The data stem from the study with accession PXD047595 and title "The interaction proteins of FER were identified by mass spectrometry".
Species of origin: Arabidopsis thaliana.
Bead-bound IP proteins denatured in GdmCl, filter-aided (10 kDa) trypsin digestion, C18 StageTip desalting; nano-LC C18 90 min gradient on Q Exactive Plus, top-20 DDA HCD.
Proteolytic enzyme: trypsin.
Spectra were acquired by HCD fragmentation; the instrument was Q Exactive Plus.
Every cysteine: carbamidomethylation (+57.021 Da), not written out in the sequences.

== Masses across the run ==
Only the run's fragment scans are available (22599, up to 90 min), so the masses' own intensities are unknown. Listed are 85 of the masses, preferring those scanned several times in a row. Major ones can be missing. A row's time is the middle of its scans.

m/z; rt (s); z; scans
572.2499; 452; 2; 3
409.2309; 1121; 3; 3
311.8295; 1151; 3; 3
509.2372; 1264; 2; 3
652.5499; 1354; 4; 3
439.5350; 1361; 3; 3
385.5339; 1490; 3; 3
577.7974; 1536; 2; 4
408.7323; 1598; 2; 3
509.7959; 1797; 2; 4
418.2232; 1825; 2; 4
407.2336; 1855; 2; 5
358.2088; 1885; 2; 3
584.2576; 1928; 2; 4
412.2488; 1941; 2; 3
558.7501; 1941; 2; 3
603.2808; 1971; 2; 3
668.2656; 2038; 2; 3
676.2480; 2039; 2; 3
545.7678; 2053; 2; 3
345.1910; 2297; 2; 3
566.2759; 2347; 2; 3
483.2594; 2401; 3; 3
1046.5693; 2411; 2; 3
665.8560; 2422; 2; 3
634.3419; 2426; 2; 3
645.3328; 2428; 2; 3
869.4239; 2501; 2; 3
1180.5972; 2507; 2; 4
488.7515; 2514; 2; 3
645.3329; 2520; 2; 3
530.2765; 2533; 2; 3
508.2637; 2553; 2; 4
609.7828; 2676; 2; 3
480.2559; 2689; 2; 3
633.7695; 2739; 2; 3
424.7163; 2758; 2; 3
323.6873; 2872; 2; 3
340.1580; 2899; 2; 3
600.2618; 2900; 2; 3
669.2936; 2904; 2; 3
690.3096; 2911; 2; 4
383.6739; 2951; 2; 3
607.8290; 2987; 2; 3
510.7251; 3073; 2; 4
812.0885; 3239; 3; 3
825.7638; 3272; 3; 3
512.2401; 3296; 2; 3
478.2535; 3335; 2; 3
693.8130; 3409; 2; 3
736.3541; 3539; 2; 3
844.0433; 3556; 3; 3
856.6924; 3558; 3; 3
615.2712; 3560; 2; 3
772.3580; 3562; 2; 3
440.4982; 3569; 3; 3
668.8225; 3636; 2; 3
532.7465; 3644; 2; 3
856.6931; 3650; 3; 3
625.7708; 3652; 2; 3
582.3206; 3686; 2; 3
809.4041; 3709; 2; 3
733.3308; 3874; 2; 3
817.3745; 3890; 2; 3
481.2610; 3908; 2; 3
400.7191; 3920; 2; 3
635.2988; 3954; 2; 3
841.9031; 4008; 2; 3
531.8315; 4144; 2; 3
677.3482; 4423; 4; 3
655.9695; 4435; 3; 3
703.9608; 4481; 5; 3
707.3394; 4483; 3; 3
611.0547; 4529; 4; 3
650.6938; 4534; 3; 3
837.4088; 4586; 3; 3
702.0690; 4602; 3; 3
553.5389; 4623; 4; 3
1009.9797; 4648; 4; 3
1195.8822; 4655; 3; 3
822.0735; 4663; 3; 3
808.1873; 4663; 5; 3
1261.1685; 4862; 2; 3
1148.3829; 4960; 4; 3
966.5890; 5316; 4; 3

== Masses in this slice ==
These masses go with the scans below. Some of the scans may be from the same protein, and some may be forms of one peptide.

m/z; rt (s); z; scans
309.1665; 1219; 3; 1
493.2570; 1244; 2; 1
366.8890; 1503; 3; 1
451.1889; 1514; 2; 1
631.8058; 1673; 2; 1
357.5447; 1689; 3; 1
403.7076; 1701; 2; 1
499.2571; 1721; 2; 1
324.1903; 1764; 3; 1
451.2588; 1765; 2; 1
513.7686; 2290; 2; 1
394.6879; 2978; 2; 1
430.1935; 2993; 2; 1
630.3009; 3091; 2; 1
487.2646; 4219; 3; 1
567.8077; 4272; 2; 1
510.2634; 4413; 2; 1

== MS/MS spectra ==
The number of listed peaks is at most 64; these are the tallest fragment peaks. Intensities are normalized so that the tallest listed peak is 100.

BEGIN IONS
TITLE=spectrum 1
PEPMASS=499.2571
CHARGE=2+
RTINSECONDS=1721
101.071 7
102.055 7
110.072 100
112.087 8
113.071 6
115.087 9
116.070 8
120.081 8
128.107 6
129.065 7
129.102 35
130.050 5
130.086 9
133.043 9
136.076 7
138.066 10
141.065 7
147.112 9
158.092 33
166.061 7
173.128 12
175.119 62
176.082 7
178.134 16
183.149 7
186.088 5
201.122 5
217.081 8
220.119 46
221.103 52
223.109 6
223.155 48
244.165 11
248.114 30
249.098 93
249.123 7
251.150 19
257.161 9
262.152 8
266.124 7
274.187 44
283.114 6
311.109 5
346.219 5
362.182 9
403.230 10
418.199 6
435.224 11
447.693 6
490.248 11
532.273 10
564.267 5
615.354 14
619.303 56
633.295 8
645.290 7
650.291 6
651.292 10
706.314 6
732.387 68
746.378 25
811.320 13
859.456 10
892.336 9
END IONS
Proposed peptides:
- QHLSEEVR [confident]
From: Large ribosomal subunit protein uL3z (ARP1, P17094)
Matched peaks: a1 101.071, Imm-E 102.055, Imm-H 110.072, Imm-R-NH3 112.087, y1-NH3 158.092, internal LS-CO 173.128, y1 175.119, internal LS 201.122, internal SE 217.081, internal HL-CO 223.155, b2-H2O 248.114, b2-NH3 249.098, internal HL 251.150, y2-NH3 257.161, b2 266.124, y2 274.187, b3-NH3 362.182, y3 403.230, y7^2 435.224, p-H2O^2 490.248, y4 532.273, y5 619.303, b6-H2O 706.314, y6 732.387

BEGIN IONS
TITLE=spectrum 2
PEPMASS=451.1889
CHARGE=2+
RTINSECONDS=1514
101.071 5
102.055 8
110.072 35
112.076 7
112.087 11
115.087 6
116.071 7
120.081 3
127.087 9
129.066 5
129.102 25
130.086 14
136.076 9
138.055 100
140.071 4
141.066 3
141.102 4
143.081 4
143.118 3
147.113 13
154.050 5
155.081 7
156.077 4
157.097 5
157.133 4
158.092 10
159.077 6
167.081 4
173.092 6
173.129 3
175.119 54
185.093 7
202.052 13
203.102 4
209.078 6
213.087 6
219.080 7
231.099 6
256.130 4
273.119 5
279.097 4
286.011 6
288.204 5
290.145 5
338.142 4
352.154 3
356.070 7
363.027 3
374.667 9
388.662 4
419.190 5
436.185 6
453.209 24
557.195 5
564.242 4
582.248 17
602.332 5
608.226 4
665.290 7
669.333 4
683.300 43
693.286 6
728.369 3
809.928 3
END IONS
Proposed peptides:
- AM[+15.9949]TEYDR [confident]
From: Large ribosomal subunit protein uL3z (ARP1, P17094) (or a close relative)
Matched peaks: Imm-E 102.055, Imm-R-NH3 112.087, Imm-Y 136.076, b2-CH4SO 155.081, y1-NH3 158.092, y1 175.119, b2 219.080, b3-CH4SO 256.130, y2-NH3 273.119, y2 290.145, p-CH4SO^2 419.190, y3-NH3 436.185, y3 453.209, y4-H2O 564.242, y4 582.248, y5-H2O 665.290, y5 683.300

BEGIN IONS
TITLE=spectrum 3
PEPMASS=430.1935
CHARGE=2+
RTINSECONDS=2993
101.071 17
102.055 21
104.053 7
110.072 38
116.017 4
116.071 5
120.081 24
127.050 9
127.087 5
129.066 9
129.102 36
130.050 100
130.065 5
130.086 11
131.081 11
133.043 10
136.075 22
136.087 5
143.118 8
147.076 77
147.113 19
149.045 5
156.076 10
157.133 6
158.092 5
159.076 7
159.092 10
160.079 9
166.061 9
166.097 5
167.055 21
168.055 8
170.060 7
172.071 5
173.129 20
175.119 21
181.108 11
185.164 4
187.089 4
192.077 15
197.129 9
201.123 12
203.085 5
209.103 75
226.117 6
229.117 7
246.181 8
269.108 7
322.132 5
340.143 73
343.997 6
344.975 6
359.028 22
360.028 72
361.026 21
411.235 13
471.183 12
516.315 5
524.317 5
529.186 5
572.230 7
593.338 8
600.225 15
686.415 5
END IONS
Proposed peptides:
- AHMMEIQ [fairly confident]
From: Large ribosomal subunit protein uL3z (ARP1, P17094)
Matched peaks: Imm-Q 101.071, Imm-E 102.055, Imm-M 104.053, Imm-H 110.072, y1-H2O 129.066, y1-NH3 130.050, y1 147.076, a2 181.108, b2 209.103, b3-H2O 322.132, b3 340.143, b4 471.183, internal HMME 529.186, a5 572.230, b5 600.225

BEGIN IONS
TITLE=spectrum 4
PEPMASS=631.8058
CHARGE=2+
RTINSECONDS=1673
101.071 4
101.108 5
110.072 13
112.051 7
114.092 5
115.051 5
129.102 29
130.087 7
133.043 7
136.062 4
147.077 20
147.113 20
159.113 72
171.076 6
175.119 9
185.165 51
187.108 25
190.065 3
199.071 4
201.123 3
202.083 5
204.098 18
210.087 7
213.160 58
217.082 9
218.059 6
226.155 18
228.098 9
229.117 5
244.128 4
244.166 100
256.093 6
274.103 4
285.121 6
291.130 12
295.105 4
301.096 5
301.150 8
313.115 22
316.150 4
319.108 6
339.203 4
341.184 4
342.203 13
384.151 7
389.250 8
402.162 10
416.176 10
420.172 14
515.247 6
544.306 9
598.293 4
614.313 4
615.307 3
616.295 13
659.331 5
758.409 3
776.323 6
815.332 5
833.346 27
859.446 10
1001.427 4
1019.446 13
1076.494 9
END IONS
Proposed peptides:
- SVGCTVDGKDPK [confident]
From: Large ribosomal subunit protein uL11z (RPL12A, P50883) (or a close relative)
Matched peaks: Imm-K 101.108, y1-H2O 129.102, y1-NH3 130.087, Imm-C(cam) 133.043, y1 147.113, a2 159.113, b2 187.108, y2-H2O 226.155, b3 244.128, y2 244.166, internal GCT-H2O 301.096, internal DGK 301.150, internal TVD 316.150, internal GCT 319.108, y3-H2O 341.184, internal DGKD 416.176, y5 544.306, y6 659.331, y7 758.409, b8 776.323, y8 859.446, b10-H2O 1001.427, b10 1019.446, y10 1076.494

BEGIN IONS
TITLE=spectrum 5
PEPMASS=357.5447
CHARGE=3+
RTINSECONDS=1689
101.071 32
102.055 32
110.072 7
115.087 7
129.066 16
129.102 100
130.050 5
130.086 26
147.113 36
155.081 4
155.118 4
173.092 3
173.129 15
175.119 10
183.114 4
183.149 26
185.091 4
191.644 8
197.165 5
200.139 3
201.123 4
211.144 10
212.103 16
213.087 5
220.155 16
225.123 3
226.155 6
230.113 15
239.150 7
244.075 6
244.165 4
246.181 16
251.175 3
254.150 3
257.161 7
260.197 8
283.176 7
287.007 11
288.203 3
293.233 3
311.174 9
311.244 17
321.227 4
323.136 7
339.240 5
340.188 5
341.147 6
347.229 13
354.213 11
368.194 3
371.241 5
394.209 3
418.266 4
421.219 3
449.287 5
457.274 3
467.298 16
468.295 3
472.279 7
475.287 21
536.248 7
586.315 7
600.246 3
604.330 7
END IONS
Proposed peptides:
- GAKPIEGATVK [confident]
From: Non-classical arabinogalactan protein 31 (AGP31, Q9FZA2)
Matched peaks: a2 101.071, Imm-E 102.055, b2 129.066, y1-H2O 129.102, y1-NH3 130.086, y1 147.113, y4-NH3^2 201.123, internal GAT-H2O 212.103, internal GAT 230.113, b3-H2O 239.150, y2 246.181, b3 257.161, internal KPI 339.240, internal PIE 340.188, y3 347.229, b4 354.213, y4 418.266, b5-H2O 449.287, y5-H2O 457.274, b5 467.298, y5 475.287, y6-H2O 586.315, y6 604.330

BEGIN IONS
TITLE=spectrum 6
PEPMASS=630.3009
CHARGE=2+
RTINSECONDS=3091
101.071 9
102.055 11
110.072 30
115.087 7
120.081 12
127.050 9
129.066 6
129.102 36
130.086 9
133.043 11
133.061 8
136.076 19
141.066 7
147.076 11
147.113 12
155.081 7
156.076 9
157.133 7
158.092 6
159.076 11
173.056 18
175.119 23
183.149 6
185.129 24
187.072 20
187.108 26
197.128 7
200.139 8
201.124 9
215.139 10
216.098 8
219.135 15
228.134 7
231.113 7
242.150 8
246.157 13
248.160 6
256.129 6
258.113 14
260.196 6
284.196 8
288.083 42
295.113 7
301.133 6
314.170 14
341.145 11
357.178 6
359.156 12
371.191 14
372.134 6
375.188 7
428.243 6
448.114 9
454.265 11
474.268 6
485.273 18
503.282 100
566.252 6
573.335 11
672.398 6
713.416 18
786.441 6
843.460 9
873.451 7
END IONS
Proposed peptides:
- GDDVCPIPGTTK [confident]
From: Probable aldo-keto reductase 4 (At1g60710, Q93ZN2) (or a close relative)
Matched peaks: y1-H2O 129.102, y1-NH3 130.086, Imm-C(cam) 133.043, y1 147.113, b2 173.056, y2 248.160, internal PGT 256.129, b3 288.083, internal PGTT 357.178, y5-H2O 485.273, y5 503.282, y7 713.416, y8 873.451

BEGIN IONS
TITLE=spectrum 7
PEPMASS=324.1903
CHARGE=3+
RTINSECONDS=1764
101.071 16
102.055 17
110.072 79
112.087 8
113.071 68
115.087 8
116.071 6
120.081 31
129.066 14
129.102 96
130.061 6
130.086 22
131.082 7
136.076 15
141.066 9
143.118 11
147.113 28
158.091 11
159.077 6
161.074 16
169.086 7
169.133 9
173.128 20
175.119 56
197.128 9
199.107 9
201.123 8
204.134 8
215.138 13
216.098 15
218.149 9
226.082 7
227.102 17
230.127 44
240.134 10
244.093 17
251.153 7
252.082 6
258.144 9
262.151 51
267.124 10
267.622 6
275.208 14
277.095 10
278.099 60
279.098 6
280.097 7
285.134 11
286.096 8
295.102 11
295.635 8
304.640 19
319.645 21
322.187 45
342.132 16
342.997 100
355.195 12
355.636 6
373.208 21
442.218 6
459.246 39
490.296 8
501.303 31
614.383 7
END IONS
Proposed peptides:
- VGAELKPEK [leaning]
From: Non-classical arabinogalactan protein 31 (AGP31, Q9FZA2), if the peptide is right
Matched peaks: Imm-E 102.055, a2 129.102, y1-NH3 130.086, y1 147.113, y4^2 251.153, y2-H2O 258.144, y3-H2O 355.195, y3 373.208, y4 501.303, y5 614.383

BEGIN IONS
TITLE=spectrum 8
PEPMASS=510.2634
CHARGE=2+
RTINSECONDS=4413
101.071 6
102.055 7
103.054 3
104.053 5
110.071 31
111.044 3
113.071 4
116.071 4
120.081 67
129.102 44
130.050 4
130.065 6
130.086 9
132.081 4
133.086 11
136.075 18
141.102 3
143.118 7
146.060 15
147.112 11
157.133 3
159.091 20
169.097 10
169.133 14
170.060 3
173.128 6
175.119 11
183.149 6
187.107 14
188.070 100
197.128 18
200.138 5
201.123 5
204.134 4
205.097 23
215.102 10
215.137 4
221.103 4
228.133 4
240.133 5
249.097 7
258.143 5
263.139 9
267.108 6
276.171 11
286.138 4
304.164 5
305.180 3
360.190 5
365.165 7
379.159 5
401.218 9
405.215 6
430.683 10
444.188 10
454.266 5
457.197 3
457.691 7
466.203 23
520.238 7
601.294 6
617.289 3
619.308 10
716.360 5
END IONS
Proposed peptides:
- VDFKEPVW [tentative]
From: Chlorophyll a-b binding protein 3, chloroplastic (LHCB3, Q9S7M0), if the peptide is right
Matched peaks: Imm-E 102.055, Imm-F 120.081, Imm-W 159.091, a2 187.107, y1 205.097, b2 215.102, y2 304.164, y3 401.218, internal FKE 405.215, internal KEPV 454.266, internal DFKE 520.238, b5-H2O 601.294, b5 619.308, b6 716.360

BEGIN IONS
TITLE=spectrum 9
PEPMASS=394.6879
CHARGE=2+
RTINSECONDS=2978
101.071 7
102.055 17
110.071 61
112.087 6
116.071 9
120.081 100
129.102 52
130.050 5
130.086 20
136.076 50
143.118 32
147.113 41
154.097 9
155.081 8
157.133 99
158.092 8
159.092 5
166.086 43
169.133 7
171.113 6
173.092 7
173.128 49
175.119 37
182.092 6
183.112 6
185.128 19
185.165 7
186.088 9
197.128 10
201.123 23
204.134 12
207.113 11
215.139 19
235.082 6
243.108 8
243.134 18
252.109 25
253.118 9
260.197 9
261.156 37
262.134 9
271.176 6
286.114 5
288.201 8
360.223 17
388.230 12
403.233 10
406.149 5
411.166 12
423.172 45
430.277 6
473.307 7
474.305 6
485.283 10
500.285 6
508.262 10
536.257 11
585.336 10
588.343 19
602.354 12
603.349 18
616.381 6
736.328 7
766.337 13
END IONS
Proposed peptides:
- HNGNISF [fairly confident]
From: Large ribosomal subunit protein uL11z (RPL12A, P50883) (or a close relative)
Matched peaks: Imm-H 110.071, Imm-F 120.081, y1 166.086, b2-NH3 235.082, b2 252.109, y2 253.118, internal NGN 286.114, b4-NH3 406.149, b4 423.172, a5 508.262, b5 536.257

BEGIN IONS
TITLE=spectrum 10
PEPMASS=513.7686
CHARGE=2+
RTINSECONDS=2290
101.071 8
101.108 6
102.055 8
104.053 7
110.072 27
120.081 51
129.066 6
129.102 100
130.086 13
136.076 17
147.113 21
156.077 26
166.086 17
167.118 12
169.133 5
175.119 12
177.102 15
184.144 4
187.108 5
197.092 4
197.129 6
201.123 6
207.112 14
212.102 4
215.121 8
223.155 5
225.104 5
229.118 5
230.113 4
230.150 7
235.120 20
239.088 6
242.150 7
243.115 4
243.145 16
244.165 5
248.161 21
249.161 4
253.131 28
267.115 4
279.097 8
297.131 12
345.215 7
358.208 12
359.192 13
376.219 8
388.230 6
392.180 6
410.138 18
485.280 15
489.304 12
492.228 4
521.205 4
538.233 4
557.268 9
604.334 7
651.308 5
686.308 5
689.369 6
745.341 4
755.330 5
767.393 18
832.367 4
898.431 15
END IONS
Proposed peptides:
- KMYDIQTK [confident]
From: Large ribosomal subunit protein uL23z (RPL23AA, Q8LD46) (or a close relative)
Matched peaks: Imm-Q 101.071, a1 101.108, Imm-M 104.053, y1-H2O 129.102, y1-NH3 130.086, Imm-Y 136.076, y1 147.113, y2-H2O 230.150, b2-NH3 243.115, y2 248.161, y3-H2O 358.208, y3-NH3 359.192, y3 376.219, internal YDI 392.180, internal MYD 410.138, y4 489.304, b4-NH3 521.205, b4 538.233, y5 604.334, y6 767.393, y7 898.431

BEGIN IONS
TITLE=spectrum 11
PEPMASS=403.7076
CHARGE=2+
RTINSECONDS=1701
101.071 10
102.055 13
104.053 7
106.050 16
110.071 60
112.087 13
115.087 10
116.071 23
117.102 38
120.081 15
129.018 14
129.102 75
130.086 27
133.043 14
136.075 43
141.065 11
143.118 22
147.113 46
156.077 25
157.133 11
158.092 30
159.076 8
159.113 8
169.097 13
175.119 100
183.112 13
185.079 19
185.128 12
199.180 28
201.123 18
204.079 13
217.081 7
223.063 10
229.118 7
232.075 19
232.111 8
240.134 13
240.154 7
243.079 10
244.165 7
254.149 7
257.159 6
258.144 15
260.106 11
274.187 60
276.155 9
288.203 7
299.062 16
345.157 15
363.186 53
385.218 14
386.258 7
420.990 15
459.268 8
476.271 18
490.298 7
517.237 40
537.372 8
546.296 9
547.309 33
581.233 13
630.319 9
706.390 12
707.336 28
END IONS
Proposed peptides:
- VCAISEK [confident]
From: Probable aldo-keto reductase 4 (At1g60710, Q93ZN2)
Matched peaks: Imm-E 102.055, y1-H2O 129.102, y1-NH3 130.086, Imm-C(cam) 133.043, y1 147.113, a2 232.111, y2-H2O 258.144, b2 260.106, y2 276.155, y3 363.186, y4 476.271, y5 547.309, y6 707.336

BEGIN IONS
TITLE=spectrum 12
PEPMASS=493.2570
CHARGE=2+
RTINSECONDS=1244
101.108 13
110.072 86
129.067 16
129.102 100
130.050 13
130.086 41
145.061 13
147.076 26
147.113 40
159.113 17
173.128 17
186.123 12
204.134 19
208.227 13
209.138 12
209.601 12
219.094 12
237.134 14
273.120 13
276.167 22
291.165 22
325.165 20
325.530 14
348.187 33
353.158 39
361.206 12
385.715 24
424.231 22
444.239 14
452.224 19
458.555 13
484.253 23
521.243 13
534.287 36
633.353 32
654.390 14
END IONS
Proposed peptides:
- GGTHVSVGSGK [confident]
From: BURP domain protein RD22 (RD22, Q08298)
Matched peaks: Imm-K 101.108, Imm-H 110.072, y1-H2O 129.102, y1-NH3 130.086, internal GS 145.061, y1 147.113, y2-H2O 186.123, y2 204.134, internal HV-CO 209.138, internal HV 237.134, y3 291.165, y4 348.187, b4 353.158, y8^2 385.715, a5 424.231, b5 452.224, p-H2O^2 484.253, b6-H2O 521.243, y6 534.287, y7 633.353

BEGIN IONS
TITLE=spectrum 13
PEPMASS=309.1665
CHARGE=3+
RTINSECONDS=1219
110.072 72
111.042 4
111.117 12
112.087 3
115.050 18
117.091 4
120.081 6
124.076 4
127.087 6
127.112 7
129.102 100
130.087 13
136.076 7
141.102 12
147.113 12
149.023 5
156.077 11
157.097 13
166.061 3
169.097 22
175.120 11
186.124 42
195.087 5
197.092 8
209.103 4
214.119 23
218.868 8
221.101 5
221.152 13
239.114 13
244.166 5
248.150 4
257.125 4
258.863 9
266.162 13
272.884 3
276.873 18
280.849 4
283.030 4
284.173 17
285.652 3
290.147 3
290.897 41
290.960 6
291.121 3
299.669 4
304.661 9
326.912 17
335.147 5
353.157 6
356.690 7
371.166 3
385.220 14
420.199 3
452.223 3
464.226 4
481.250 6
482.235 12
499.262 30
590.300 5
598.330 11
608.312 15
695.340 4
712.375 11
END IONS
Proposed peptides:
- GGVNVNTHK [confident]
From: BURP domain protein RD22 (RD22, Q08298)
Matched peaks: Imm-H 110.072, b2 115.050, y1-H2O 129.102, y1-NH3 130.087, y1 147.113, a3 186.124, b3 214.119, y2-H2O 266.162, y2 284.173, y5^2 299.669, internal NTH-H2O 335.147, internal NTH 353.157, y6^2 356.690, y3 385.220, internal VNTH 452.223, y4-H2O 481.250, y4-NH3 482.235, y4 499.262, y5 598.330, y6-NH3 695.340, y6 712.375

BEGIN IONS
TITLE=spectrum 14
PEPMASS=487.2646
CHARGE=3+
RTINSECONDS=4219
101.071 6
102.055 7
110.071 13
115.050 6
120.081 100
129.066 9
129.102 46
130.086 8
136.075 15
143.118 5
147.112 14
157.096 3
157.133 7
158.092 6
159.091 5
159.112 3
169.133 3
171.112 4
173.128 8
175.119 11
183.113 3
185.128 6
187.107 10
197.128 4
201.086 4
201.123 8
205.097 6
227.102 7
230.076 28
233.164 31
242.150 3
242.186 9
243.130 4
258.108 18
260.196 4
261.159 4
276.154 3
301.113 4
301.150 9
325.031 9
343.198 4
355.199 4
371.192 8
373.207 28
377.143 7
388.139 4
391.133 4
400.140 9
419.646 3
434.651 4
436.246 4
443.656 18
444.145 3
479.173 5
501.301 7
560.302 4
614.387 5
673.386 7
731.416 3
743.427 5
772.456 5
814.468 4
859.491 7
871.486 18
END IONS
Proposed peptides:
- LFGGDVGAELKPEK [confident]
From: Non-classical arabinogalactan protein 31 (AGP31, Q9FZA2)
Matched peaks: Imm-E 102.055, Imm-F 120.081, y1-H2O 129.102, y1-NH3 130.086, y1 147.112, y3^2 187.107, internal GGD 230.076, a2 233.164, y4-H2O^2 242.150, internal GAE 258.108, b2 261.159, y2 276.154, y3-H2O 355.199, internal GAEL 371.192, y3 373.207, internal FGGD 377.143, y8^2 436.246, y4 501.301, y5 614.387, y6 743.427, y7 814.468, y8 871.486

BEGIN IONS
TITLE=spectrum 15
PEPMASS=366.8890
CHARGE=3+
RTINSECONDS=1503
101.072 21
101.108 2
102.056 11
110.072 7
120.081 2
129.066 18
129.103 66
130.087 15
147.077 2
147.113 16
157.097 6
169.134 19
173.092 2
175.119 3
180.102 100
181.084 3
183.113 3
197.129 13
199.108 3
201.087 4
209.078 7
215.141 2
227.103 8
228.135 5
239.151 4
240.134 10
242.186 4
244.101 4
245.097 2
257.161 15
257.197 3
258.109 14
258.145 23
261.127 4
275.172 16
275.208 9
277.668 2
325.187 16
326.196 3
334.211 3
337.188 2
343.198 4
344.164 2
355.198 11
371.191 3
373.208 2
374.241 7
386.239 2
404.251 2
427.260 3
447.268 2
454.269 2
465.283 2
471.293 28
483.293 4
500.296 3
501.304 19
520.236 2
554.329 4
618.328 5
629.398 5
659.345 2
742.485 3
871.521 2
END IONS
Proposed peptides:
- VGAELKPEKK [confident]
From: Non-classical arabinogalactan protein 31 (AGP31, Q9FZA2)
Matched peaks: Imm-K 101.108, Imm-E 102.056, a2 129.103, y1-NH3 130.087, y1 147.113, b2 157.097, b3 228.135, y2-H2O 257.197, internal GAE 258.109, y2 275.208, internal KPE-H2O 337.188, internal KPE 355.198, internal GAEL 371.191, y3-H2O 386.239, y3 404.251, y7-H2O^2 427.260, y4-H2O 483.293, y9^2 500.296, y4 501.304, y5 629.398, y6 742.485, y7 871.521

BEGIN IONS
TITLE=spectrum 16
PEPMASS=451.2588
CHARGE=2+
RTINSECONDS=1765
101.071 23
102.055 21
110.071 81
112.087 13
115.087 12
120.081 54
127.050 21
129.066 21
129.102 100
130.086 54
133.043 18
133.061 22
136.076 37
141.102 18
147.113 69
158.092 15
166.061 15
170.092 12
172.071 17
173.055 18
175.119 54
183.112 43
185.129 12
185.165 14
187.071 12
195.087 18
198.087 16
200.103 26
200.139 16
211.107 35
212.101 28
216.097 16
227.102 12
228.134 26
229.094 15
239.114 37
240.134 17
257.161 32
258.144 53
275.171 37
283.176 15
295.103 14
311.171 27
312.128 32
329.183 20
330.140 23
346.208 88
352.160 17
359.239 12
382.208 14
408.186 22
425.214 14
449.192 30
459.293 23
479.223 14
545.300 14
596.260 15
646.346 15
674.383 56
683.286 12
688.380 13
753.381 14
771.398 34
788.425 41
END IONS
Proposed peptides:
- INGGTIAQK [confident]
From: Large ribosomal subunit protein uL3z (ARP1, P17094)
Matched peaks: Imm-Q 101.071, y1-H2O 129.102, y1-NH3 130.086, y1 147.113, internal GGT-H2O 198.087, a2 200.139, b2-NH3 211.107, internal GGT 216.097, b2 228.134, internal NGG 229.094, a3 257.161, y2-NH3 258.144, y2 275.171, y3-NH3 329.183, internal NGGT 330.140, y3 346.208, b5-H2O 425.214, y4 459.293, y7 674.383, y8-NH3 771.398, y8 788.425

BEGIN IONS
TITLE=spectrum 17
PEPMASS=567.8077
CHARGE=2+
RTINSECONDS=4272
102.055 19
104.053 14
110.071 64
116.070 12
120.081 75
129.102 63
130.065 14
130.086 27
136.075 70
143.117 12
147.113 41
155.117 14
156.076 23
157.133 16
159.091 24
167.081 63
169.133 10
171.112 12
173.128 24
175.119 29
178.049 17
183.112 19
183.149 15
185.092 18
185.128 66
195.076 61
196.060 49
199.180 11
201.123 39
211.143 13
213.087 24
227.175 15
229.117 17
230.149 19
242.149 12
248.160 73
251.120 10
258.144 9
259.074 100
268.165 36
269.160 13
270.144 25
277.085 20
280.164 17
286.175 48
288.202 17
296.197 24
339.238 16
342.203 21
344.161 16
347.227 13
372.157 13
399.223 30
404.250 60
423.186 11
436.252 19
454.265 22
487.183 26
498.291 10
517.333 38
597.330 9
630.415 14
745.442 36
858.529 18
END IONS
Proposed peptides:
- EM[+15.9949]IDIIGVTK [confident]
From: Large ribosomal subunit protein uL3z (ARP1, P17094) (or a close relative)
Matched peaks: a1 102.055, Imm-M 104.053, y1-H2O 129.102, y1-NH3 130.086, y1 147.113, b2-CH4SO 213.087, y2-H2O 230.149, y2 248.160, internal GVT 258.144, b2-H2O 259.074, b2 277.085, internal IDI 342.203, y3 347.227, b3-H2O 372.157, internal DIIG 399.223, y4 404.250, b4-H2O 487.183, y5 517.333, y6 630.415, y7 745.442, y8 858.529

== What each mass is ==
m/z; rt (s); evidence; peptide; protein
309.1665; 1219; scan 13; GGVNVNTHK; RD22
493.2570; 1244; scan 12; GGTHVSVGSGK; RD22
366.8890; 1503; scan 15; VGAELKPEKK; AGP31
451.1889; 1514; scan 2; AM[+15.9949]TEYDR; ARP1 (or a close relative)
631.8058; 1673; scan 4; SVGCTVDGKDPK; RPL12A (or a close relative)
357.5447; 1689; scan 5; GAKPIEGATVK; AGP31
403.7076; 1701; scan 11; VCAISEK; At1g60710
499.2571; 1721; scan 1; QHLSEEVR; ARP1
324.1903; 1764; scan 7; VGAELKPEK (uncertain); AGP31, if the peptide is right
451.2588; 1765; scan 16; INGGTIAQK; ARP1
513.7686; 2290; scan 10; KMYDIQTK; RPL23AA (or a close relative)
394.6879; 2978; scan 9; HNGNISF; RPL12A (or a close relative)
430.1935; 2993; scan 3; AHMMEIQ; ARP1
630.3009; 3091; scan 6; GDDVCPIPGTTK; At1g60710 (or a close relative)
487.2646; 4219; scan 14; LFGGDVGAELKPEK; AGP31
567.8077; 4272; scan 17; EM[+15.9949]IDIIGVTK; ARP1 (or a close relative)
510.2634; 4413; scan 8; VDFKEPVW (only a guess); LHCB3, if the peptide is right

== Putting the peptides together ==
- Scans 1, 2, 3, 16 and 17: 5 peptides of Large ribosomal subunit protein uL3z (ARP1, P17094). These scans cover residues 108-115, 179-194, 216-225 and 298-304 of its 389 residues. 2 of the peptides could also come from a close relative.
- Scans 4 and 9: 2 peptides of Large ribosomal subunit protein uL11z (RPL12A, P50883). These scans cover residues 101-107 and 139-150 of its 166 residues. Each could also come from a close relative.
- Scans 5, 14 and 15: 3 peptides of Non-classical arabinogalactan protein 31 (AGP31, Q9FZA2). These scans cover residues 251-261 and 316-330 of its 359 residues. Scan 7 may belong here too.
- Scans 6 and 11: 2 peptides of Probable aldo-keto reductase 4 (At1g60710, Q93ZN2). These scans cover residues 253-259 and 276-287 of its 345 residues. 1 of the peptides could also come from a close relative.
- Scans 12 and 13: 2 peptides of BURP domain protein RD22 (RD22, Q08298). These scans cover residues 63-71 and 98-108 of its 392 residues.